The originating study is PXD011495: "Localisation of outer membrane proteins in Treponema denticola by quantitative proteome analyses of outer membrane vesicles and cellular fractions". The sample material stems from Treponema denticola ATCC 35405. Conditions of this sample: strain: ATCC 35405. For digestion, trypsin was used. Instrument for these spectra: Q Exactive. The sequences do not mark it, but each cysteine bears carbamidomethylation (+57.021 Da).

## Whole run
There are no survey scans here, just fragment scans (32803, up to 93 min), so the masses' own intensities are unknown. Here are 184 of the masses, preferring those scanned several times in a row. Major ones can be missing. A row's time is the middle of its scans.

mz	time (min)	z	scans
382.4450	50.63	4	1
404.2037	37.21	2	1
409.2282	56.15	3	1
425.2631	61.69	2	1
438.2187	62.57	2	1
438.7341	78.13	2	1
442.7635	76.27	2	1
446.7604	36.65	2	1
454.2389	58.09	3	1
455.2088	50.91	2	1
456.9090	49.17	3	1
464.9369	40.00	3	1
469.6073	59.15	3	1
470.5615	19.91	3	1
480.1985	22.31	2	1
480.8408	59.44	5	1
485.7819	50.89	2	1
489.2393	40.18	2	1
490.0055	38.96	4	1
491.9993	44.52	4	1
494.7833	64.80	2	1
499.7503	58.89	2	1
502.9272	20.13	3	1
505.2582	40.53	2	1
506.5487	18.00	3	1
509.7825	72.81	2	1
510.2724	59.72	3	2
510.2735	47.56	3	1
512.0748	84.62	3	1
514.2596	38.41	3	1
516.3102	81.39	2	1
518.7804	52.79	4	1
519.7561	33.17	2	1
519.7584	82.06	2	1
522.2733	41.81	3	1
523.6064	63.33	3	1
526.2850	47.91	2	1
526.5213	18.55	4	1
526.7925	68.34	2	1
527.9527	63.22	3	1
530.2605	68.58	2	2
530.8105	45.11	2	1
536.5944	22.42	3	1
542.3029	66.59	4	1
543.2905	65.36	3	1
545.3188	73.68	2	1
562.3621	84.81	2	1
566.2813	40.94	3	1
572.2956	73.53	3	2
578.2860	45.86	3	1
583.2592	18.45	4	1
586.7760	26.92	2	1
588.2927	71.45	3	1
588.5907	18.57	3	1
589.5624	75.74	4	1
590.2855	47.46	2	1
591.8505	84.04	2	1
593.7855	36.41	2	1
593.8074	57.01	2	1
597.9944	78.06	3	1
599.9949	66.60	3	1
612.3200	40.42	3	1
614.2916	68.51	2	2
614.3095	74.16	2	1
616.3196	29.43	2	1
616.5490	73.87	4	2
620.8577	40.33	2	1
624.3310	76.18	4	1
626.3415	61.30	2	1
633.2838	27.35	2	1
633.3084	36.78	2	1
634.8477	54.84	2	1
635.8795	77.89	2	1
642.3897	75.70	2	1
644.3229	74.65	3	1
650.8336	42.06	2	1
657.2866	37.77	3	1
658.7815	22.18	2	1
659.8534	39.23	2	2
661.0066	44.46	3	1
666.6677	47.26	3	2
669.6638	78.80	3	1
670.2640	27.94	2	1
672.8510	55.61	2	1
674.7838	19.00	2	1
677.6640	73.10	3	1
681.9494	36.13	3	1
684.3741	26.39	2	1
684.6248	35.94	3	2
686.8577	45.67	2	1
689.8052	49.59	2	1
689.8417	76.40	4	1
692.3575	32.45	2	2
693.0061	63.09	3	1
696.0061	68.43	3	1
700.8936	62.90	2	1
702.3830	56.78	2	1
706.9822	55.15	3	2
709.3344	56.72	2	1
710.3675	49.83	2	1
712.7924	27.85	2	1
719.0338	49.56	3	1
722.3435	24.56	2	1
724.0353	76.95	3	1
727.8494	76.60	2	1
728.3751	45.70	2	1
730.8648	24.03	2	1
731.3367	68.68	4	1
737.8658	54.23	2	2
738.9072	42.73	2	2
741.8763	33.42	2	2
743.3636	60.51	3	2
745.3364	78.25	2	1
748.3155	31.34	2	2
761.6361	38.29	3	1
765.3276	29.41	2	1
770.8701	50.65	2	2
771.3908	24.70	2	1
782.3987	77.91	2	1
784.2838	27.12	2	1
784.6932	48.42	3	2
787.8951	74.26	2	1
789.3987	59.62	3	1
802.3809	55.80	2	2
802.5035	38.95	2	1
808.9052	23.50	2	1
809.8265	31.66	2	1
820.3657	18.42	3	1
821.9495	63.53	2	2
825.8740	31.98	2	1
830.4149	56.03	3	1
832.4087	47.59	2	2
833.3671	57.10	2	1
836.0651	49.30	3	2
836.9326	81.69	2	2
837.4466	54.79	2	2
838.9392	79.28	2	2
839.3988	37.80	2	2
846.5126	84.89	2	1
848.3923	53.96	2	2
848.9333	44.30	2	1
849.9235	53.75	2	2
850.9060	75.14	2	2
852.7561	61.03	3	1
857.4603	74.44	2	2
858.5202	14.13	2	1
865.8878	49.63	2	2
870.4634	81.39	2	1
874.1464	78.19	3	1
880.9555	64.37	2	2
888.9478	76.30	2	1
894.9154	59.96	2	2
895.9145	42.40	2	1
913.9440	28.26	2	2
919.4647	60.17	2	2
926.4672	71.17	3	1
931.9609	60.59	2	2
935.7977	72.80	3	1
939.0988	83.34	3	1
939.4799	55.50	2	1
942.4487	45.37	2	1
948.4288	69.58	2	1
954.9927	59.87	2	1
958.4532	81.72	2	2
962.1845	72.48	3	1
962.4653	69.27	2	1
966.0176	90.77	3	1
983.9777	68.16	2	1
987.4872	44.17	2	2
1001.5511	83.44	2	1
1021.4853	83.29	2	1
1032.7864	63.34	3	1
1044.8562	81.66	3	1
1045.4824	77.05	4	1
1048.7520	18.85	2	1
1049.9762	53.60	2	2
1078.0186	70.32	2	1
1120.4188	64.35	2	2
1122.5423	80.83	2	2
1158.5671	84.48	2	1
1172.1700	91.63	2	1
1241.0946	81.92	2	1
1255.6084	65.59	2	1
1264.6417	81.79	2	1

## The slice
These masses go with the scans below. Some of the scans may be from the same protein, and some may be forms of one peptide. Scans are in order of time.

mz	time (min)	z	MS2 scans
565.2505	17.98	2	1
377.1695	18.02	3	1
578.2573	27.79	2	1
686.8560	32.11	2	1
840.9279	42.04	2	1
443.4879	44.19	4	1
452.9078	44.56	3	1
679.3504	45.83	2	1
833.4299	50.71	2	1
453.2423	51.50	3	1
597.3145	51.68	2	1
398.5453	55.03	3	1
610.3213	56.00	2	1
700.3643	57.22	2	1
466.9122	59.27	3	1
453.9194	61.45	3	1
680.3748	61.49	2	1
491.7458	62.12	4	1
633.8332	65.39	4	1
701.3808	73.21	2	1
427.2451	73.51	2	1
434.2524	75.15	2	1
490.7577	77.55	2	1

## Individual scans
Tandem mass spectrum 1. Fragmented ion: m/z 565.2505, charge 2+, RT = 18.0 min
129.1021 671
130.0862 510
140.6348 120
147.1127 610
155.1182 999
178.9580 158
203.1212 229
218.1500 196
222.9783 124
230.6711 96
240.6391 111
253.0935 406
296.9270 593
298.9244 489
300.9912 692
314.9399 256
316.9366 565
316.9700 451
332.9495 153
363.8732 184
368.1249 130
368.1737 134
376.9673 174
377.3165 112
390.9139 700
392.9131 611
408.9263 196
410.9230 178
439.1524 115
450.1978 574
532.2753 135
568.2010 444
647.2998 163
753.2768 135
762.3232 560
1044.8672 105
Plausible peptides: {"VMHDDAENAK": "very strong"}
Protein: Flagellar filament outer layer protein FlaA, putative (TDE_1408, Q73MU9)
Fragment annotation: 129.1021 [y1-H2O], 130.0862 [y1-NH3], 147.1127 [y1], 203.1212 [a2], 218.1500 [y2], 368.1737 [b3], 450.1978 [y8²⁺], 532.2753 [y5], 647.2998 [y6], 762.3232 [y7]

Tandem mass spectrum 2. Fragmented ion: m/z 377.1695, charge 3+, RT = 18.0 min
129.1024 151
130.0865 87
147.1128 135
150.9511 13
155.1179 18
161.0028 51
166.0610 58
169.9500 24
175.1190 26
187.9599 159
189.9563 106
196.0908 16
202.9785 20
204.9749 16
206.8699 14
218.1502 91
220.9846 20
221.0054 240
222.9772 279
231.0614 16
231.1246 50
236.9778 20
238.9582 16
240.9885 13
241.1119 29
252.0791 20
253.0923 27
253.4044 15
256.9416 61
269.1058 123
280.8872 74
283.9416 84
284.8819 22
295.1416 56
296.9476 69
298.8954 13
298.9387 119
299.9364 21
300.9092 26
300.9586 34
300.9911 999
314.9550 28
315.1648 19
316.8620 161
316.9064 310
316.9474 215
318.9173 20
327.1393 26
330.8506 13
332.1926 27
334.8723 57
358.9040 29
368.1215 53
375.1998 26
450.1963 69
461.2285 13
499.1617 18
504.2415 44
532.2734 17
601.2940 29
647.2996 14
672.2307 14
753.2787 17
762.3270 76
The same neutral mass as scan 1, at another charge and at about the same time. Shared peaks include that scan's y1, y2, y5, y6, y7 and y8²⁺.
Plausible peptides: {"VMHDDAENAK": "strong"}
Protein: Flagellar filament outer layer protein FlaA, putative (TDE_1408, Q73MU9)
Fragment annotation: 129.1024 [y1-H2O], 130.0865 [y1-NH3], 147.1128 [y1], 218.1502 [y2], 231.1246 [y4²⁺], 315.1648 [y3-NH3], 332.1926 [y3], 450.1963 [y8²⁺], 532.2734 [y5], 647.2996 [y6], 762.3270 [y7]

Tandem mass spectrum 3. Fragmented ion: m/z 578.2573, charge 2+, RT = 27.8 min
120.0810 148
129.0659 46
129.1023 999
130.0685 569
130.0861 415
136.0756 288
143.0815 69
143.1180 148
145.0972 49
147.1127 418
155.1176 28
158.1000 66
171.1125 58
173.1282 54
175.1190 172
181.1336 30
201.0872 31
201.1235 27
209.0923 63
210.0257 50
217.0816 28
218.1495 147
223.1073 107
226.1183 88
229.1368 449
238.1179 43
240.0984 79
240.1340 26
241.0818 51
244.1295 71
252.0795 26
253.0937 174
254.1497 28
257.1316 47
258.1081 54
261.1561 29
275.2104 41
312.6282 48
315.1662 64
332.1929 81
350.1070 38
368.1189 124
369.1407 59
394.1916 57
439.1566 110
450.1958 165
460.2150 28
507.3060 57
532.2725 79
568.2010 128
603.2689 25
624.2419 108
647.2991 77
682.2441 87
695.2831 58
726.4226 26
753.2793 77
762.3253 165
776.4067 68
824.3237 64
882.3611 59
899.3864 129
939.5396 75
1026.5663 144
Against scan 2, the neutral mass is about 26.01 Da heavier. Shared peaks include that scan's y1, y2, y3, y5, y6, y7 and y8²⁺.
Plausible peptides: {"(+26.02)-VMHDDAENAK": "strong"}
Protein: Flagellar filament outer layer protein FlaA, putative (TDE_1408, Q73MU9)
Fragment annotation: 129.1023 [y1-H2O], 130.0861 [y1-NH3], 147.1127 [y1], 201.1235 [y2-NH3], 218.1495 [y2], 229.1368 [a2], 257.1316 [b2], 312.6282 [b5²⁺], 315.1662 [y3-NH3], 332.1929 [y3], 368.1189 [internal-HDD], 394.1916 [b3], 439.1566 [internal-HDDA], 450.1958 [y8²⁺], 532.2725 [y5], 624.2419 [b5], 647.2991 [y6], 695.2831 [b6], 762.3253 [y7], 824.3237 [b7], 882.3611 [y8-NH3], 899.3864 [y8]

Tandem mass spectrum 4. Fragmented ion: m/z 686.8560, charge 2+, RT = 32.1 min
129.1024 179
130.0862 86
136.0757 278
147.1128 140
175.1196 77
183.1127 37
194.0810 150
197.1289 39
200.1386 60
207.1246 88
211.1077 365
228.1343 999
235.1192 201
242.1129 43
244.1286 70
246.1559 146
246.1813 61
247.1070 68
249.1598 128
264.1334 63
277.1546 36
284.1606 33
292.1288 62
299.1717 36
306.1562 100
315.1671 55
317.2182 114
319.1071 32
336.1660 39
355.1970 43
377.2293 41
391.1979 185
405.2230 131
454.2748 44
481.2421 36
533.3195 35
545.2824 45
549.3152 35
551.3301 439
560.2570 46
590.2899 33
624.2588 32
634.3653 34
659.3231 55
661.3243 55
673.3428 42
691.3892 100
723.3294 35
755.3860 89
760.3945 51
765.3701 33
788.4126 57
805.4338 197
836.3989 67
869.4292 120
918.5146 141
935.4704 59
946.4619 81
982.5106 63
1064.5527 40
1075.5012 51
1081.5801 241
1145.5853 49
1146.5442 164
Plausible peptides: {"VQYLNGM(+15.99)PHAVK": "very strong"}
Protein: Flagellar filament outer layer protein FlaA, putative (TDE_1408, Q73MU9)
Fragment annotation: 129.1024 [y1-H2O], 130.0862 [y1-NH3], 136.0757 [imm Y], 147.1128 [y1], 200.1386 [a2], 207.1246 [internal-PH-CO], 211.1077 [b2-NH3], 228.1343 [b2], 235.1192 [internal-PH], 246.1813 [y2], 249.1598 [internal-YL-CO], 264.1334 [internal-QY-CO], 277.1546 [internal-YL], 292.1288 [internal-QY], 306.1562 [internal-PHA], 317.2182 [y3], 319.1071 [internal-NGM(+15.99)], 391.1979 [b3], 405.2230 [internal-PHAV], 454.2748 [y4], 551.3301 [y5], 634.3653 [y6-CH4SO], 691.3892 [y7-CH4SO], 755.3860 [y7], 805.4338 [y8-CH4SO], 869.4292 [y8], 918.5146 [y9-CH4SO], 982.5106 [y9], 1081.5801 [y10-CH4SO], 1145.5853 [y10]
Probably co-isolated: VQAEGEVAAASDAR/2 at m/z 687.34, with 175.1196 [y1], 246.1559 [y2], 299.1717 [b3], 590.2899 [y6], 661.3243 [y7], 760.3945 [y8], 946.4619 [y10], 1075.5012 [y11], 1146.5442 [y12]

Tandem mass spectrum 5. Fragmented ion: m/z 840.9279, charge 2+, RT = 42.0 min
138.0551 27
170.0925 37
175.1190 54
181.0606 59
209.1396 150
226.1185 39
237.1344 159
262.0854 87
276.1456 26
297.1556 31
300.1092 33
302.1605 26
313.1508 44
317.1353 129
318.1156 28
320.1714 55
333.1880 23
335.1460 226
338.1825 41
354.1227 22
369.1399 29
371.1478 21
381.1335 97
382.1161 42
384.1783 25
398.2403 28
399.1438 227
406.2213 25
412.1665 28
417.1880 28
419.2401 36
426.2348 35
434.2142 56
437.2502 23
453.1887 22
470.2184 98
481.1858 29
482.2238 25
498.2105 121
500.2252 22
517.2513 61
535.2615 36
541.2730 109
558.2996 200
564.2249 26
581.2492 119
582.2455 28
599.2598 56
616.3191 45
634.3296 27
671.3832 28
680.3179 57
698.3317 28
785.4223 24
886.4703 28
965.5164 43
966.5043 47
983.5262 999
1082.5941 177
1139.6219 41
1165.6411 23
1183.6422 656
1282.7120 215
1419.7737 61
Plausible peptides: {"NM(+15.99)HVTVPTNIPQASR": "very strong"}
Protein: Flagellar filament outer layer protein FlaA, putative (TDE_1408, Q73MU9)
Fragment annotation: 175.1190 [y1], 209.1396 [internal-HV-CO], 226.1185 [internal-PQ], 237.1344 [internal-HV], 262.0854 [b2], 297.1556 [internal-PQA], 313.1508 [internal-PTN], 320.1714 [internal-HVT-H2O], 333.1880 [y3], 335.1460 [b3-CH4SO], 338.1825 [internal-HVT], 371.1478 [a3], 381.1335 [b3-H2O], 382.1161 [b3-NH3], 399.1438 [b3], 426.2348 [internal-PTNI], 434.2142 [b4-CH4SO], 437.2502 [internal-HVTV], 470.2184 [a4], 481.1858 [b4-NH3], 498.2105 [b4], 535.2615 [b5-CH4SO], 541.2730 [y5-NH3], 558.2996 [y5], 581.2492 [b5-H2O], 599.2598 [b5], 634.3296 [b6-CH4SO], 671.3832 [y6], 680.3179 [b6-H2O], 698.3317 [b6], 785.4223 [y7], 886.4703 [y8], 965.5164 [y9-H2O], 966.5043 [y9-NH3], 983.5262 [y9], 1082.5941 [y10], 1165.6411 [y11-H2O], 1183.6422 [y11], 1282.7120 [y12], 1419.7737 [y13]

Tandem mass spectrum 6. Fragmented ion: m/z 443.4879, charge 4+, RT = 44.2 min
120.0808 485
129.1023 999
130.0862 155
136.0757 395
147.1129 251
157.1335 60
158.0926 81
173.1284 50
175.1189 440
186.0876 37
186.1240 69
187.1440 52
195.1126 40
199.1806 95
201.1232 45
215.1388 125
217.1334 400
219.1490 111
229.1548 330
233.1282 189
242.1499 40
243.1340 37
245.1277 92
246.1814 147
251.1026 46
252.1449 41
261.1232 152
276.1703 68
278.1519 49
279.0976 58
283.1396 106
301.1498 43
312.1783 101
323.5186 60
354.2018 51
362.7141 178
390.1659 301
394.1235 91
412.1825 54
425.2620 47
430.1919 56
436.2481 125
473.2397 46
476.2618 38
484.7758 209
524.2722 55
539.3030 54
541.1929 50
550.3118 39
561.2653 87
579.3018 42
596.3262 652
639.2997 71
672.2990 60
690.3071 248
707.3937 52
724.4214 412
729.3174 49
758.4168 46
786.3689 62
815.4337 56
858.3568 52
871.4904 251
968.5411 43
Plausible peptides: {"DGKPYEIPFKGNIHR": "very strong"}
Protein: Flagellar filament outer layer protein FlaA, putative (TDE_1408, Q73MU9)
Fragment annotation: 120.0808 [imm F], 136.0757 [imm Y], 158.0926 [y1-NH3], 175.1189 [y1], 186.1240 [internal-GK], 215.1388 [internal-EI-CO], 217.1334 [internal-PF-CO], 233.1282 [internal-PY-CO], 243.1340 [internal-EI], 245.1277 [internal-PF], 261.1232 [internal-PY], 276.1703 [internal-FK], 283.1396 [b3-H2O], 301.1498 [b3], 312.1783 [y2], 323.5186 [y8³⁺], 354.2018 [y6-NH3²⁺], 362.7141 [y6²⁺], 390.1659 [internal-PYE], 425.2620 [y3], 436.2481 [y7²⁺], 476.2618 [y8-NH3²⁺], 484.7758 [y8²⁺], 539.3030 [y4], 561.2653 [b5], 579.3018 [y5-NH3], 596.3262 [y5], 672.2990 [b6-H2O], 690.3071 [b6], 707.3937 [y6-NH3], 724.4214 [y6], 786.3689 [b7-NH3], 871.4904 [y7], 968.5411 [y8]

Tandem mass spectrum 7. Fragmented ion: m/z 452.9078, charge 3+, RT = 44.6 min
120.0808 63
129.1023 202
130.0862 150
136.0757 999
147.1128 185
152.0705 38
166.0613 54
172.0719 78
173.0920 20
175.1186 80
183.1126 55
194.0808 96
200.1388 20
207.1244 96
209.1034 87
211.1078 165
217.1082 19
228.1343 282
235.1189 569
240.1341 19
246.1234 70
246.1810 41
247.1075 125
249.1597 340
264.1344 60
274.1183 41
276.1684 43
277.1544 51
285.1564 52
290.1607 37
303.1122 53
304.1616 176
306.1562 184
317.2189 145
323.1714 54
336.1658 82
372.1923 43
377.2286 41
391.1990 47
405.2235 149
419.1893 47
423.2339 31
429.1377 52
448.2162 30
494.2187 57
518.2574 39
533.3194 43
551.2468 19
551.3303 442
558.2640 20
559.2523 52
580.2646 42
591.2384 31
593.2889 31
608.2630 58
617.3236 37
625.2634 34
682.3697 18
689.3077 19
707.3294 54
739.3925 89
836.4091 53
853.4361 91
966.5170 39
Relative to scan 4, this peptide measures about 16.00 Da lighter. The peaks in common include that scan's b2, b3, y1, y2, y3 and y5. Shifted by that mass: that scan's y7 to 739.3925, y8 to 853.4361, y9 to 966.5170.
Plausible peptides: {"VQYLNGMPHAVK": "very strong"}
Protein: Flagellar filament outer layer protein FlaA, putative (TDE_1408, Q73MU9)
Fragment annotation: 129.1023 [y1-H2O], 130.0862 [y1-NH3], 136.0757 [imm Y], 147.1128 [y1], 172.0719 [internal-NG], 200.1388 [a2], 207.1244 [internal-PH-CO], 209.1034 [internal-HA], 211.1078 [b2-NH3], 228.1343 [b2], 235.1189 [internal-PH], 246.1810 [y2], 249.1597 [internal-YL-CO], 276.1684 [y5²⁺], 277.1544 [internal-YL], 285.1564 [internal-LNG], 303.1122 [internal-NGM], 306.1562 [internal-PHA], 317.2189 [y3], 391.1990 [b3], 405.2235 [internal-PHAV], 448.2162 [internal-YLNG], 551.3303 [y5], 682.3697 [y6], 739.3925 [y7], 836.4091 [y8-NH3], 853.4361 [y8], 966.5170 [y9]
Probably co-isolated: MCHITVVVDER/3 at m/z 453.56, with 175.1186 [y1], 304.1616 [y2], 419.1893 [y3], 429.1377 [b3], 518.2574 [y4], 617.3236 [y5]

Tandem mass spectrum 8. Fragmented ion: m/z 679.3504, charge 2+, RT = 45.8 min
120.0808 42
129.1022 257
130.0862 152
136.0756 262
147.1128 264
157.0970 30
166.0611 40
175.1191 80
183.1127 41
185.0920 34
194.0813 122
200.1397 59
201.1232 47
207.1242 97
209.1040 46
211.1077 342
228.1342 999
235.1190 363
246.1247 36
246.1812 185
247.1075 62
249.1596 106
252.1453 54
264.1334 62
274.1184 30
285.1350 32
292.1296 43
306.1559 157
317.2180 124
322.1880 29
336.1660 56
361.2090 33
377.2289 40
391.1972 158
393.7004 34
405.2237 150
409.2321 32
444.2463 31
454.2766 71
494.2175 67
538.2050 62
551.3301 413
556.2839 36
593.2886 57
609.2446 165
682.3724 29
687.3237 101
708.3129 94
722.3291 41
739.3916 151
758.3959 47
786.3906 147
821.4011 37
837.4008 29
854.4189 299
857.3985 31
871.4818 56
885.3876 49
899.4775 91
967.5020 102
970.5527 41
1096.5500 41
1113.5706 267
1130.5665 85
Against scan 7, the neutral mass is about 0.98 Da heavier. The peaks in common include that scan's b2, b3, y1, y2, y3, y5, y6 and y7. Shifted by that mass: scan 7's y8 to 854.4189, y9 to 967.5020.
Plausible peptides: {"VQYLN(+0.98)GMPHAVK": "very strong"}
Protein: Flagellar filament outer layer protein FlaA, putative (TDE_1408, Q73MU9)
Fragment annotation: 129.1022 [y1-H2O], 130.0862 [y1-NH3], 136.0756 [imm Y], 147.1128 [y1], 200.1397 [a2], 207.1242 [internal-PH-CO], 209.1040 [internal-HA], 211.1077 [b2-NH3], 228.1342 [b2], 235.1190 [internal-PH], 246.1812 [y2], 264.1334 [internal-QY-CO], 292.1296 [internal-QY], 306.1559 [internal-PHA], 317.2180 [y3], 391.1972 [b3], 405.2237 [internal-PHAV], 454.2766 [y4], 551.3301 [y5], 682.3724 [y6], 739.3916 [y7], 854.4189 [y8], 967.5020 [y9], 1130.5665 [y10]

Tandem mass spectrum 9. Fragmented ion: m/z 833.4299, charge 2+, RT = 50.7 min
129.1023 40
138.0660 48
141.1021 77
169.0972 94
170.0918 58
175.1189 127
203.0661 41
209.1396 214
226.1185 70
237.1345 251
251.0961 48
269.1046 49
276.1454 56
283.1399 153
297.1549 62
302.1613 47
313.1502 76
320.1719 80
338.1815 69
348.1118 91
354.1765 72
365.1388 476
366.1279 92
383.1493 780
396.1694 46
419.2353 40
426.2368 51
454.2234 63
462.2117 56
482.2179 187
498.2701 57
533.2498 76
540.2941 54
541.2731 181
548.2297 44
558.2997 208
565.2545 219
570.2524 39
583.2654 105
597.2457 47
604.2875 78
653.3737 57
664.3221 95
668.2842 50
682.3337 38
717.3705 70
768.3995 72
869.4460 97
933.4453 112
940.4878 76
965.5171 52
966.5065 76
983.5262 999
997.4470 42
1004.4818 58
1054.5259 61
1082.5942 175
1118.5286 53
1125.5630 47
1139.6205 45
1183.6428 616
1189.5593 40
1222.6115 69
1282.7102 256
Plausible peptides: {"NMHVTVPTNIPQASR via the M+1 peak": "strong"}
Protein: Flagellar filament outer layer protein FlaA, putative (TDE_1408, Q73MU9)
Fragment annotation: 175.1189 [y1], 209.1396 [internal-HV-CO], 226.1185 [internal-PQ], 237.1345 [internal-HV], 269.1046 [internal-MH], 297.1549 [internal-PQA], 313.1502 [internal-PTN], 320.1719 [internal-HVT-H2O], 338.1815 [internal-HVT], 365.1388 [b3-H2O], 383.1493 [b3], 426.2368 [internal-PTNI], 454.2234 [a4], 482.2179 [b4], 540.2941 [y5-H2O], 541.2731 [y5-NH3], 558.2997 [y5], 565.2545 [b5-H2O], 583.2654 [b5], 653.3737 [y6-H2O], 664.3221 [b6-H2O], 682.3337 [b6], 768.3995 [y7-NH3], 869.4460 [y8-NH3], 965.5171 [y9-H2O], 966.5065 [y9-NH3], 983.5262 [y9], 1082.5942 [y10], 1183.6428 [y11], 1282.7102 [y12]

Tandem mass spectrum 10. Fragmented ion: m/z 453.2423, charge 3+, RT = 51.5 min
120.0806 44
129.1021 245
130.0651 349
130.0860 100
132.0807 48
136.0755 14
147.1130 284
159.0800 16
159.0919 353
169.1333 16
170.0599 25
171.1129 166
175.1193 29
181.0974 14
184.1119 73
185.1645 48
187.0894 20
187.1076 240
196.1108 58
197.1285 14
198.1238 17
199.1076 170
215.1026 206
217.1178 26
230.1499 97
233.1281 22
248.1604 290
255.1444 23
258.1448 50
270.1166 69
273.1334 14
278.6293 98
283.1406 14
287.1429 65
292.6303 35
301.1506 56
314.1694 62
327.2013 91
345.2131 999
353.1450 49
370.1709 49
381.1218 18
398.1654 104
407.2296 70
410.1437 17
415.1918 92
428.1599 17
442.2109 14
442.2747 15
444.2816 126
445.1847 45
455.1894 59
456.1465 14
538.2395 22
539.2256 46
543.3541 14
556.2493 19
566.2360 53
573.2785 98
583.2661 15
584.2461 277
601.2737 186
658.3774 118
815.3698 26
Plausible peptides: {"KGDNWVDVVPTK": "very strong"}
Protein: Flagellar filament outer layer protein FlaA, putative (TDE_1408, Q73MU9)
Fragment annotation: 129.1021 [y1-H2O], 130.0860 [y1-NH3], 147.1130 [y1], 159.0919 [imm W], 169.1333 [internal-VP-CO], 171.1129 [internal-PT-CO], 181.0974 [internal-PT-H2O], 187.1076 [internal-VD-CO], 197.1285 [internal-VP], 199.1076 [internal-PT], 215.1026 [internal-VD], 230.1499 [y2-H2O], 248.1604 [y2], 283.1406 [b3-H2O], 292.6303 [b5-NH3²⁺], 301.1506 [b3], 314.1694 [internal-VDV], 327.2013 [y3-H2O], 345.2131 [y3], 398.1654 [b4-NH3], 415.1918 [b4], 444.2816 [y4], 543.3541 [y5], 573.2785 [a5], 583.2661 [b5-H2O], 584.2461 [b5-NH3], 601.2737 [b5], 658.3774 [y6], 815.3698 [b7]

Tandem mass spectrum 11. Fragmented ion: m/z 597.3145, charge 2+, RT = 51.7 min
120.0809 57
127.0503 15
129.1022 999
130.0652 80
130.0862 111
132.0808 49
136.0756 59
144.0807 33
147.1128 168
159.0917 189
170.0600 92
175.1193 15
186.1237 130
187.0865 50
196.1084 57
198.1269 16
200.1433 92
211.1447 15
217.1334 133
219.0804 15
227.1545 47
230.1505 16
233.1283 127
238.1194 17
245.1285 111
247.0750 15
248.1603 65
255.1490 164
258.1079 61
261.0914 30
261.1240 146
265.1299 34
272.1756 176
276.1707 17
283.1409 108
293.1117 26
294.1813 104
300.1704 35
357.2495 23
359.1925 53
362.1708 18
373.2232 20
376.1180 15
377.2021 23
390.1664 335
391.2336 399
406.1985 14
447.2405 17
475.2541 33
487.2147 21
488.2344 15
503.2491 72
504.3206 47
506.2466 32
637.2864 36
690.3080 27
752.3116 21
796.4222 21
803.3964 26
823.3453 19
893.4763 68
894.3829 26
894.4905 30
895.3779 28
Compared with scan 6, this peptide measures about 577.31 Da lighter. The peaks in common include that scan's b6. Moved by the same mass: that scan's y6 to 147.1128 (y1 here), y7 to 294.1813 (y2 here), y8 to 391.2336 (y3 here).
Plausible peptides: {"DGKPYEIPFK": "very strong"}
Protein: Flagellar filament outer layer protein FlaA, putative (TDE_1408, Q73MU9)
Fragment annotation: 120.0809 [imm F], 129.1022 [y1-H2O], 130.0862 [y1-NH3], 136.0756 [imm Y], 147.1128 [y1], 276.1707 [y2-H2O], 283.1409 [b3-H2O], 294.1813 [y2], 373.2232 [y3-H2O], 390.1664 [internal-PYE], 391.2336 [y3], 406.1985 [internal-YEI], 447.2405 [y7²⁺], 503.2491 [internal-PYEI], 504.3206 [y4], 690.3080 [b6], 796.4222 [y6], 803.3964 [b7], 893.4763 [y7]
Probably co-isolated: WLAADMEETK/2 at m/z 597.28, with 248.1603 [y2], 300.1704 [b2], 377.2021 [y3], 506.2466 [y4], 637.2864 [y5], 752.3116 [y6], 823.3453 [y7], 894.3829 [y8]

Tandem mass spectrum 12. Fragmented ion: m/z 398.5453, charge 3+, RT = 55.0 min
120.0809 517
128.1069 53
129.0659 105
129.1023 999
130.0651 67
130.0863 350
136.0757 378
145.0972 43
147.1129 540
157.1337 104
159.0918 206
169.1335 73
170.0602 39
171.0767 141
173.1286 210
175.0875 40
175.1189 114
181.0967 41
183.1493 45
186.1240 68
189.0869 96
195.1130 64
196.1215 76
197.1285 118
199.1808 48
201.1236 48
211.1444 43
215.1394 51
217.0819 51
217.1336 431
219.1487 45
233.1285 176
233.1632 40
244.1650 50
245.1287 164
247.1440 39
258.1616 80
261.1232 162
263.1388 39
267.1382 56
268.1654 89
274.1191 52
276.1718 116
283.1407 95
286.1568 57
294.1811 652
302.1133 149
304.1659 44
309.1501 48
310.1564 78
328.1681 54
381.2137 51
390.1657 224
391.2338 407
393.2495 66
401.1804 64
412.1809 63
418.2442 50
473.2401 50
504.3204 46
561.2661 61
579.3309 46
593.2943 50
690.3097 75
Same neutral mass as scan 11, in a different charge state, but 3 min later. Recurring here: that scan's b6, y1, y2, y3 and y4.
Plausible peptides: {"DGKPYEIPFK": "very strong"}
Protein: Flagellar filament outer layer protein FlaA, putative (TDE_1408, Q73MU9)
Fragment annotation: 120.0809 [imm F], 129.1023 [y1-H2O], 130.0863 [y1-NH3], 136.0757 [imm Y], 147.1129 [y1], 196.1215 [y3²⁺], 276.1718 [y2-H2O], 283.1407 [b3-H2O], 294.1811 [y2], 390.1657 [internal-PYE], 391.2338 [y3], 504.3204 [y4], 561.2661 [b5], 690.3097 [b6]

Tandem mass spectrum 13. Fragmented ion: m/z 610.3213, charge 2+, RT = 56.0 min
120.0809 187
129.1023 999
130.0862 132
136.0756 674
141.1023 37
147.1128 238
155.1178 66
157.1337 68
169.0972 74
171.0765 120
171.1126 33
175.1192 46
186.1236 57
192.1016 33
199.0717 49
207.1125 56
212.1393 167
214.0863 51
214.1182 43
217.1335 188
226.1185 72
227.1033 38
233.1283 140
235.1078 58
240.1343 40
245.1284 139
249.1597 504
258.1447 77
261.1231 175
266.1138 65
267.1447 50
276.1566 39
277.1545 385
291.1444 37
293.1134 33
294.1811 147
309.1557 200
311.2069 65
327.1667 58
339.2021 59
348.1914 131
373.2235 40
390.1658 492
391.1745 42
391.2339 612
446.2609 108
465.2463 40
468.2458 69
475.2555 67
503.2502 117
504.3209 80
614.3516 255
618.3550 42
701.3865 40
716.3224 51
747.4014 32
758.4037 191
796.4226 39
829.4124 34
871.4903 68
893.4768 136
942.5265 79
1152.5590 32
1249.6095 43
Against scan 11, this peptide measures about 26.01 Da heavier. Shared peaks include that scan's y1, y2, y3, y4, y6 and y7. Shifted by that mass: scan 11's b6 to 716.3224, b7 to 829.4124.
Plausible peptides: {"(+26.02)-DGKPYEIPFK": "moderate"}
Protein: Flagellar filament outer layer protein FlaA, putative (TDE_1408, Q73MU9), if the peptide is right
Fragment annotation: 120.0809 [imm F], 129.1023 [y1-H2O], 130.0862 [y1-NH3], 136.0756 [imm Y], 147.1128 [y1], 171.0765 [a2], 199.0717 [b2], 277.1545 [y2-NH3], 294.1811 [y2], 309.1557 [b3-H2O], 327.1667 [b3], 373.2235 [y3-H2O], 390.1658 [internal-PYE], 391.2339 [y3], 503.2502 [internal-PYEI], 504.3209 [y4], 716.3224 [b6], 796.4226 [y6], 829.4124 [b7], 893.4768 [y7]

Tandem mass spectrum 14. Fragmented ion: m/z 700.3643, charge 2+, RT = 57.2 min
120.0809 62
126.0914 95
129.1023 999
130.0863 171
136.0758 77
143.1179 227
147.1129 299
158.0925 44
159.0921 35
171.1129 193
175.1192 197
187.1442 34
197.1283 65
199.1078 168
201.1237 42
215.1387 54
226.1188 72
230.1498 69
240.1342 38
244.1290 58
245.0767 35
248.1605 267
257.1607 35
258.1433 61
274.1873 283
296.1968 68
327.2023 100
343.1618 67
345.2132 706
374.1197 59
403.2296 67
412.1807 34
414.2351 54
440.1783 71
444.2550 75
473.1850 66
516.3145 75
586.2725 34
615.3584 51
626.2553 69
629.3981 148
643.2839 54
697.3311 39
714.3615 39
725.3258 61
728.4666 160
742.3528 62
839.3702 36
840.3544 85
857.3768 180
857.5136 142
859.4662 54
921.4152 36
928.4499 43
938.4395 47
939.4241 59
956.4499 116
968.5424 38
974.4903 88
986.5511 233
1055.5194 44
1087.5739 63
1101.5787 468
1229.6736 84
Against scan 10, the neutral mass is about 42.01 Da heavier. Shared peaks include scan 10's y1, y2 and y3. Shifted by that mass: scan 10's b3 to 343.1618, b5 to 643.2839, b7 to 857.3768.
Plausible peptides: {"(+42.01)-KGDNWVDVVPTK": "moderate"}
Protein: Flagellar filament outer layer protein FlaA, putative (TDE_1408, Q73MU9), if the peptide is right
Fragment annotation: 129.1023 [y1-H2O], 130.0863 [y1-NH3], 143.1179 [a1], 147.1129 [y1], 159.0921 [imm W], 171.1129 [b1], 230.1498 [y2-H2O], 248.1605 [y2], 296.1968 [internal-VVP], 327.2023 [y3-H2O], 343.1618 [b3], 345.2132 [y3], 440.1783 [b4-NH3], 626.2553 [b5-NH3], 643.2839 [b5], 714.3615 [a6], 725.3258 [b6-NH3], 742.3528 [b6], 839.3702 [b7-H2O], 840.3544 [b7-NH3], 857.3768 [b7], 928.4499 [a8], 938.4395 [b8-H2O], 939.4241 [b8-NH3], 956.4499 [b8], 1055.5194 [b9]

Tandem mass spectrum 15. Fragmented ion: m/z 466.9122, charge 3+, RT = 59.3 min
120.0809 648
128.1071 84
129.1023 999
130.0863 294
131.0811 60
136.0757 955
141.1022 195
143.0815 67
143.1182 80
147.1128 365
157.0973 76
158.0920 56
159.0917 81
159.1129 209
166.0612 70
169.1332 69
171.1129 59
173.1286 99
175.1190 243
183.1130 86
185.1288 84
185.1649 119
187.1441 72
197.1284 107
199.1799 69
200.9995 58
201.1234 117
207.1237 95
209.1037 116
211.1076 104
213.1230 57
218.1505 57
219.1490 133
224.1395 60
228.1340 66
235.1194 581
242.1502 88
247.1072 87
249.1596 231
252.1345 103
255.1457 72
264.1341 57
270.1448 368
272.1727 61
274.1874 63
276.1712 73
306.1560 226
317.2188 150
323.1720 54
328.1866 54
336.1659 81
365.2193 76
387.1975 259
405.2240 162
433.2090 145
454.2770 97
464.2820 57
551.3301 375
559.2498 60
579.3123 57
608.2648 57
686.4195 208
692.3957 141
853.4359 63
Relative to scan 7, the neutral mass is about 42.01 Da heavier. Recurring here: scan 7's y1, y3, y5, y5²⁺ and y8. Moved by the same mass: that scan's b2 to 270.1448, b3 to 433.2090.
Plausible peptides: {"(+42.01)-VQYLNGMPHAVK": "strong"}
Protein: Flagellar filament outer layer protein FlaA, putative (TDE_1408, Q73MU9)
Fragment annotation: 129.1023 [y1-H2O], 130.0863 [y1-NH3], 136.0757 [imm Y], 147.1128 [y1], 159.1129 [y3²⁺], 242.1502 [a2], 252.1345 [b2-H2O], 270.1448 [b2], 276.1712 [y5²⁺], 306.1560 [internal-PHA], 317.2188 [y3], 405.2240 [internal-PHAV], 433.2090 [b3], 454.2770 [y4], 551.3301 [y5], 853.4359 [y8]

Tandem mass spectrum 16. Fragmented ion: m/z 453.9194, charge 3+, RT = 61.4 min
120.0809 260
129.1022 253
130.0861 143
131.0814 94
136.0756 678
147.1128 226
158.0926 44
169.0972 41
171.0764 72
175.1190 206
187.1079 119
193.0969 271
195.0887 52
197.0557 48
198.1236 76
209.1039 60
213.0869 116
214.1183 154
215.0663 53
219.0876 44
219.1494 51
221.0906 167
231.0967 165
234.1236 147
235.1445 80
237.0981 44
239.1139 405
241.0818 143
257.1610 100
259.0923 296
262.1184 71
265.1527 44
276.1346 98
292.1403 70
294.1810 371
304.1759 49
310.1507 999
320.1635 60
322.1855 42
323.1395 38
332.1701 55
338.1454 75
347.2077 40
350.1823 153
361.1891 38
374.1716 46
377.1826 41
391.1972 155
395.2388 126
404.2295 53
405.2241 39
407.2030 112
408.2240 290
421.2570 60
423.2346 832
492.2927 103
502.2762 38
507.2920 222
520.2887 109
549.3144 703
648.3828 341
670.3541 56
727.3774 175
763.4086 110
Plausible peptides: {"THALPLGYVNFK": "very strong"}
Protein: Flagellar filament outer layer protein FlaA, putative (TDE_1408, Q73MU9)
Fragment annotation: 120.0809 [imm F], 129.1022 [y1-H2O], 130.0861 [y1-NH3], 136.0756 [imm Y], 147.1128 [y1], 193.0969 [internal-GY-CO], 209.1039 [internal-HA], 214.1183 [internal-VN], 221.0906 [internal-GY], 234.1236 [internal-NF-CO], 239.1139 [b2], 262.1184 [internal-NF], 292.1403 [b3-H2O], 294.1810 [y2], 310.1507 [b3], 322.1855 [internal-HAL], 361.1891 [internal-VNF], 377.1826 [internal-YVN], 391.1972 [y3-NH3], 395.2388 [a4], 405.2241 [b4-H2O], 408.2240 [y3], 423.2346 [b4], 492.2927 [a5], 502.2762 [b5-H2O], 507.2920 [y4], 520.2887 [b5], 670.3541 [y5], 727.3774 [y6]

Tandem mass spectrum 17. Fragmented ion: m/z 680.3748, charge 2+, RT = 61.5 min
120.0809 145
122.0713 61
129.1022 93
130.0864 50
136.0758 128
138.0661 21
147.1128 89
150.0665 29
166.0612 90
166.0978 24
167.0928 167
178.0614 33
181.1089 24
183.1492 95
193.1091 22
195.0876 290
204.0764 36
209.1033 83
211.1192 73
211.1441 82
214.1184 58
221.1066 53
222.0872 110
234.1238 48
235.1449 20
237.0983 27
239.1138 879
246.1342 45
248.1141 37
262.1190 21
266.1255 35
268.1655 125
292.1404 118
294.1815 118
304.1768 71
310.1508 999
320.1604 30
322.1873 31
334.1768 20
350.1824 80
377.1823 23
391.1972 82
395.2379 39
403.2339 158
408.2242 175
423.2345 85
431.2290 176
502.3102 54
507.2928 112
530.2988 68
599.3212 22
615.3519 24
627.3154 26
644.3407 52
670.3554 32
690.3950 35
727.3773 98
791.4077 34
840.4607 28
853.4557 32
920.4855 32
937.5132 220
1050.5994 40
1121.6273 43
Same neutral mass as scan 16, at another charge and at about the same time. Shared peaks include scan 16's b3, b4, y1, y2, y3, y4, y5 and y6.
Plausible peptides: {"THALPLGYVNFK": "very strong"}
Protein: Flagellar filament outer layer protein FlaA, putative (TDE_1408, Q73MU9)
Fragment annotation: 120.0809 [imm F], 129.1022 [y1-H2O], 130.0864 [y1-NH3], 136.0758 [imm Y], 147.1128 [y1], 181.1089 [internal-HA-CO], 183.1492 [internal-LP-CO], 209.1033 [internal-HA], 211.1192 [a2], 211.1441 [internal-LP], 214.1184 [internal-VN], 234.1238 [internal-NF-CO], 239.1138 [b2], 262.1190 [internal-NF], 268.1655 [internal-PLG], 292.1404 [b3-H2O], 294.1815 [y2], 310.1508 [b3], 320.1604 [internal-GYV], 322.1873 [internal-HAL], 334.1768 [internal-LGY], 377.1823 [internal-YVN], 391.1972 [y3-NH3], 395.2379 [a4], 408.2242 [y3], 423.2345 [b4], 431.2290 [internal-PLGY], 507.2928 [y4], 530.2988 [internal-PLGYV], 644.3407 [internal-PLGYVN], 670.3554 [y5], 690.3950 [b7], 727.3773 [y6], 840.4607 [y7], 853.4557 [b8], 920.4855 [y8-NH3], 937.5132 [y8], 1050.5994 [y9], 1121.6273 [y10]

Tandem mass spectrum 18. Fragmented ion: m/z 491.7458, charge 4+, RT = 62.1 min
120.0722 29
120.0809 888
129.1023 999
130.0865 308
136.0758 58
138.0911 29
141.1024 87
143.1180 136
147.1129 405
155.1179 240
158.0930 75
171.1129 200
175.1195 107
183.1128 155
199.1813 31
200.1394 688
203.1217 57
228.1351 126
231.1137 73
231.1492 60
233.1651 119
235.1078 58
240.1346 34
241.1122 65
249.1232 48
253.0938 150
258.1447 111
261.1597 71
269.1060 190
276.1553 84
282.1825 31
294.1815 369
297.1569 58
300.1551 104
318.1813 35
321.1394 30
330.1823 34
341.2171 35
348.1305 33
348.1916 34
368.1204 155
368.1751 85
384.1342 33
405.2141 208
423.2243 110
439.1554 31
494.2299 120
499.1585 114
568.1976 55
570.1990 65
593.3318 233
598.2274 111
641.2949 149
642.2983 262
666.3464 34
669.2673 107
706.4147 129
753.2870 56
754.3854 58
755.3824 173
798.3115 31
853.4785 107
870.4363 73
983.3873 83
Plausible peptides: {"VMHDDAENAKFLGLEFK": "very strong"}
Protein: Flagellar filament outer layer protein FlaA, putative (TDE_1408, Q73MU9)
Fragment annotation: 120.0809 [imm F], 129.1023 [y1-H2O], 130.0865 [y1-NH3], 147.1129 [y1], 203.1217 [a2], 231.1137 [b2], 294.1815 [y2], 300.1551 [internal-GLE], 318.1813 [internal-FLG], 368.1204 [internal-HDD], 368.1751 [b3], 384.1342 [internal-MHD], 405.2141 [y3-H2O], 423.2243 [y3], 439.1554 [internal-HDDA], 499.1585 [internal-MHDD], 593.3318 [y5], 598.2274 [b5], 669.2673 [b6], 706.4147 [y6], 798.3115 [b7], 853.4785 [y7], 983.3873 [b9]

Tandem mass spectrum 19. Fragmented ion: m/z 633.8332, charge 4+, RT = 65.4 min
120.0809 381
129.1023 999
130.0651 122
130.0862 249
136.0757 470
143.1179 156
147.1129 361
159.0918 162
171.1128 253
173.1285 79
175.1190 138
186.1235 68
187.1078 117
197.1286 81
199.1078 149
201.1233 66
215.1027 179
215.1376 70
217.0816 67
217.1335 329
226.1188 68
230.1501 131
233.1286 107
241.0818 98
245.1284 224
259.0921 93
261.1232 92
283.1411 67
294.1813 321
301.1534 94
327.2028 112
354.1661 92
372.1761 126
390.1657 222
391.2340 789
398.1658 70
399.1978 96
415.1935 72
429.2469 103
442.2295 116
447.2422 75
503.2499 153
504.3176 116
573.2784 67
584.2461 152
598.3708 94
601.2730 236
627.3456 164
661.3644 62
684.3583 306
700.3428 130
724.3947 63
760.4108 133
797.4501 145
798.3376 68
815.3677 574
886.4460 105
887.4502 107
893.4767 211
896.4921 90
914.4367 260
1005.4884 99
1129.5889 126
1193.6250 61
Against scan 10, the neutral mass is about 1174.60 Da heavier. Recurring here: scan 10's b3, b4, b5, b7 and y1.
Plausible peptides: {"KGDNWVDVVPTKDGKPYEIPFK": "very strong"}
Protein: Flagellar filament outer layer protein FlaA, putative (TDE_1408, Q73MU9)
Fragment annotation: 120.0809 [imm F], 129.1023 [y1-H2O], 130.0862 [y1-NH3], 136.0757 [imm Y], 147.1129 [y1], 159.0918 [imm W], 171.1128 [internal-PT-CO], 186.1235 [b2], 187.1078 [internal-VD-CO], 197.1286 [internal-VP], 199.1078 [internal-PT], 215.1027 [internal-VD], 217.1335 [internal-PF-CO], 230.1501 [internal-TK], 233.1286 [internal-PY-CO], 245.1284 [internal-PF], 261.1232 [internal-PY], 283.1411 [b3-H2O], 294.1813 [y2], 301.1534 [b3], 327.2028 [internal-PTK], 390.1657 [internal-PYE], 391.2340 [y3], 398.1658 [b4-NH3], 415.1935 [b4], 429.2469 [internal-KDGK], 442.2295 [internal-PTKD], 447.2422 [y7²⁺], 503.2499 [internal-PYEI], 504.3176 [y4], 573.2784 [a5], 584.2461 [b5-NH3], 601.2730 [b5], 627.3456 [internal-PTKDGK], 661.3644 [y11²⁺], 700.3428 [b6], 760.4108 [y13²⁺], 798.3376 [b7-NH3], 815.3677 [b7], 886.4460 [a8], 887.4502 [a8+i], 893.4767 [y7], 914.4367 [b8], 1193.6250 [y10]

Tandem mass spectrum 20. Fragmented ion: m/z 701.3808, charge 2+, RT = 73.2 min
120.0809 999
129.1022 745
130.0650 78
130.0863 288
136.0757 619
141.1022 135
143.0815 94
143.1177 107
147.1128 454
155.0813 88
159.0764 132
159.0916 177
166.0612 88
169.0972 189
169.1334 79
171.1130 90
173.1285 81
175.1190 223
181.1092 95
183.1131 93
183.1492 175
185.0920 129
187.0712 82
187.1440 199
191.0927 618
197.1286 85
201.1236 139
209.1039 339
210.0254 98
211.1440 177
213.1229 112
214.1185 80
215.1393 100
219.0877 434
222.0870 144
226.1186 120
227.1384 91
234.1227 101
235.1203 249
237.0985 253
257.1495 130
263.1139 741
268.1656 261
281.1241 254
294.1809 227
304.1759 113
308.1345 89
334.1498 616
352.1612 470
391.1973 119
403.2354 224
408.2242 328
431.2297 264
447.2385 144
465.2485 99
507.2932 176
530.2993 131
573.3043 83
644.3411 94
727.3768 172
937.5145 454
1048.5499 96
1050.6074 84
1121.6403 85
Compared with scan 16, this peptide measures about 42.01 Da heavier. The peaks in common include that scan's y1, y2, y3, y4 and y6. Moved by the same mass: scan 16's b2 to 281.1241, b3 to 352.1612, b4 to 465.2485.
Plausible peptides: {"(+42.01)-THALPLGYVNFK": "strong"}
Protein: Flagellar filament outer layer protein FlaA, putative (TDE_1408, Q73MU9)
Fragment annotation: 120.0809 [imm F], 129.1022 [y1-H2O], 130.0863 [y1-NH3], 136.0757 [imm Y], 143.1177 [internal-LG-CO], 147.1128 [y1], 171.1130 [internal-LG], 181.1092 [internal-HA-CO], 183.1492 [internal-LP-CO], 209.1039 [internal-HA], 211.1440 [internal-LP], 214.1185 [internal-VN], 263.1139 [b2-H2O], 268.1656 [internal-PLG], 281.1241 [b2], 294.1809 [y2], 334.1498 [b3-H2O], 352.1612 [b3], 391.1973 [y3-NH3], 408.2242 [y3], 431.2297 [internal-PLGY], 447.2385 [b4-H2O], 465.2485 [b4], 507.2932 [y4], 530.2993 [internal-PLGYV], 644.3411 [internal-PLGYVN], 727.3768 [y6], 937.5145 [y8], 1050.6074 [y9], 1121.6403 [y10]

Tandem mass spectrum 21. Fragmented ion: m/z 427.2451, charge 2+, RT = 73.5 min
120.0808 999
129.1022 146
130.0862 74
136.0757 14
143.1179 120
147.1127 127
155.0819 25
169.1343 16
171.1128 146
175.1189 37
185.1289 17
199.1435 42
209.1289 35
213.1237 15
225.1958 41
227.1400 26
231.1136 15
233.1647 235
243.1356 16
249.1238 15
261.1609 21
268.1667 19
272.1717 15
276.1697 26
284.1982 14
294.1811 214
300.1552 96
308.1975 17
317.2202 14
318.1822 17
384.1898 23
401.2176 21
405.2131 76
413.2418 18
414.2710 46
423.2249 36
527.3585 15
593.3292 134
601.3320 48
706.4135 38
Compared with scan 18, the neutral mass is about 1110.48 Da lighter. Recurring here: that scan's y1, y2, y3, y5 and y6.
Plausible peptides: {"FLGLEFK": "strong"}
Protein: Flagellar filament outer layer protein FlaA, putative (TDE_1408, Q73MU9)
Fragment annotation: 120.0808 [imm F], 129.1022 [y1-H2O], 130.0862 [y1-NH3], 143.1179 [internal-LG-CO], 147.1127 [y1], 171.1128 [internal-LG], 233.1647 [a2], 243.1356 [internal-LE], 261.1609 [b2], 276.1697 [y2-H2O], 284.1982 [internal-LGL], 294.1811 [y2], 300.1552 [internal-GLE], 318.1822 [b3], 405.2131 [y3-H2O], 413.2418 [internal-LGLE], 423.2249 [y3], 593.3292 [y5], 706.4135 [y6]

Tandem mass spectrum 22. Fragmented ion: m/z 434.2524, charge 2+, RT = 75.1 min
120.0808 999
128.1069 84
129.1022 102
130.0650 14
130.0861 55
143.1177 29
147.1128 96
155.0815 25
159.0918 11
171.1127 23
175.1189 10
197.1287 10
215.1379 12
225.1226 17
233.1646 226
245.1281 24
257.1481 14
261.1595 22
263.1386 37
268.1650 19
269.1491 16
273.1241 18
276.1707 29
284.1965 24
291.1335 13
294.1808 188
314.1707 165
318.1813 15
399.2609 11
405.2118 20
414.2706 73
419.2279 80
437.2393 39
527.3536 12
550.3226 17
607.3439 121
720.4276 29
Against scan 21, the neutral mass is about 14.01 Da heavier. The peaks in common include scan 21's b2, b3, y1 and y2. Shifted by that mass: scan 21's y3 to 437.2393, y5 to 607.3439, y6 to 720.4276.
Plausible peptides: {"FLGLE(+14.02)FK": "strong"}
Protein: Flagellar filament outer layer protein FlaA, putative (TDE_1408, Q73MU9)
Fragment annotation: 120.0808 [imm F], 129.1022 [y1-H2O], 130.0861 [y1-NH3], 143.1177 [internal-LG-CO], 147.1128 [y1], 171.1127 [internal-LG], 233.1646 [a2], 257.1481 [internal-LE(+14.02)], 261.1595 [b2], 263.1386 [internal-E(+14.02)F-CO], 273.1241 [internal-E(+14.02)F-H2O], 276.1707 [y2-H2O], 284.1965 [internal-LGL], 291.1335 [internal-E(+14.02)F], 294.1808 [y2], 314.1707 [internal-GLE(+14.02)], 318.1813 [b3], 419.2279 [y3-H2O], 437.2393 [y3], 550.3226 [y4], 607.3439 [y5], 720.4276 [y6]

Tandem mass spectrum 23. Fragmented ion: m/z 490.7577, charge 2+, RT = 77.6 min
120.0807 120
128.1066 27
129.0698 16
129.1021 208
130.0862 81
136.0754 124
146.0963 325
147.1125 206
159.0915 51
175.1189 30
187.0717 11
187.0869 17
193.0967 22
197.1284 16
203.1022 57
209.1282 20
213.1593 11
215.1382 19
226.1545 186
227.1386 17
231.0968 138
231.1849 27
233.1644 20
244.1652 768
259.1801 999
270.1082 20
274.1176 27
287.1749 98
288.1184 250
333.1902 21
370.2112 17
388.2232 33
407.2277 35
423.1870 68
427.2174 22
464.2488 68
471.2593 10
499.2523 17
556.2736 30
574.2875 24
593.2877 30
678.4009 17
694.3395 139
Plausible peptides: {"(+26.02)-FITEGYPK": "strong"}
Protein: Flagellar filament outer layer protein FlaA, putative (TDE_1408, Q73MU9)
Fragment annotation: 120.0807 [imm F], 129.1021 [y1-H2O], 130.0862 [y1-NH3], 136.0754 [imm Y], 146.0963 [a1], 147.1125 [y1], 187.0717 [internal-EG], 197.1284 [internal-IT-H2O], 203.1022 [internal-TE-CO], 215.1382 [internal-IT], 226.1545 [y2-H2O], 227.1386 [y2-NH3], 231.0968 [internal-TE], 244.1652 [y2], 259.1801 [a2], 270.1082 [internal-TEG-H2O], 287.1749 [b2], 288.1184 [internal-TEG], 370.2112 [b3-H2O], 388.2232 [b3], 407.2277 [y3], 464.2488 [y4], 499.2523 [b4-H2O], 556.2736 [b5-H2O], 574.2875 [b5], 593.2877 [y5], 694.3395 [y6]

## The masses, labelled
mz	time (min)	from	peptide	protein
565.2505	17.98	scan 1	VMHDDAENAK	Flagellar filament outer layer protein FlaA, putative (Q73MU9)
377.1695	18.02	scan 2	VMHDDAENAK	Flagellar filament outer layer protein FlaA, putative (Q73MU9)
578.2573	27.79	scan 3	(+26.02)-VMHDDAENAK	Flagellar filament outer layer protein FlaA, putative (Q73MU9)
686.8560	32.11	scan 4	VQYLNGM(+15.99)PHAVK	Flagellar filament outer layer protein FlaA, putative (Q73MU9)
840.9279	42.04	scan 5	NM(+15.99)HVTVPTNIPQASR	Flagellar filament outer layer protein FlaA, putative (Q73MU9)
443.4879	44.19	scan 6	DGKPYEIPFKGNIHR	Flagellar filament outer layer protein FlaA, putative (Q73MU9)
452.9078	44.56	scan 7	VQYLNGMPHAVK	Flagellar filament outer layer protein FlaA, putative (Q73MU9)
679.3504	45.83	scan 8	VQYLN(+0.98)GMPHAVK	Flagellar filament outer layer protein FlaA, putative (Q73MU9)
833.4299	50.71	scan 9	NMHVTVPTNIPQASR via the M+1 peak	Flagellar filament outer layer protein FlaA, putative (Q73MU9)
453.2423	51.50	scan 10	KGDNWVDVVPTK	Flagellar filament outer layer protein FlaA, putative (Q73MU9)
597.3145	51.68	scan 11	DGKPYEIPFK	Flagellar filament outer layer protein FlaA, putative (Q73MU9)
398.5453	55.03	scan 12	DGKPYEIPFK	Flagellar filament outer layer protein FlaA, putative (Q73MU9)
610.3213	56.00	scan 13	(+26.02)-DGKPYEIPFK (uncertain)	Flagellar filament outer layer protein FlaA, putative (Q73MU9), if the peptide is right
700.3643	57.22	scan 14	(+42.01)-KGDNWVDVVPTK (uncertain)	Flagellar filament outer layer protein FlaA, putative (Q73MU9), if the peptide is right
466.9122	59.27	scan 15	(+42.01)-VQYLNGMPHAVK	Flagellar filament outer layer protein FlaA, putative (Q73MU9)
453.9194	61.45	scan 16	THALPLGYVNFK	Flagellar filament outer layer protein FlaA, putative (Q73MU9)
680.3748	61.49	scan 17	THALPLGYVNFK	Flagellar filament outer layer protein FlaA, putative (Q73MU9)
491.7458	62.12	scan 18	VMHDDAENAKFLGLEFK	Flagellar filament outer layer protein FlaA, putative (Q73MU9)
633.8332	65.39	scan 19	KGDNWVDVVPTKDGKPYEIPFK	Flagellar filament outer layer protein FlaA, putative (Q73MU9)
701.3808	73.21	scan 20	(+42.01)-THALPLGYVNFK	Flagellar filament outer layer protein FlaA, putative (Q73MU9)
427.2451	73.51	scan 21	FLGLEFK	Flagellar filament outer layer protein FlaA, putative (Q73MU9)
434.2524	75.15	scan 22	FLGLE(+14.02)FK	Flagellar filament outer layer protein FlaA, putative (Q73MU9)
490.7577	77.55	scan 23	(+26.02)-FITEGYPK	Flagellar filament outer layer protein FlaA, putative (Q73MU9)

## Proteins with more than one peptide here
- Scans 1, 2, 3, 4, 5, 6, 7, 8, 9, 10, 11, 12, 15, 16, 17, 18, 19, 20, 21, 22 and 23: 11 peptides of Flagellar filament outer layer protein FlaA, putative (TDE_1408, Q73MU9). These scans cover residues 56-92, 96-122, 147-158 and 162-176 of its 236 residues. Scans 13 and 14 may belong here too.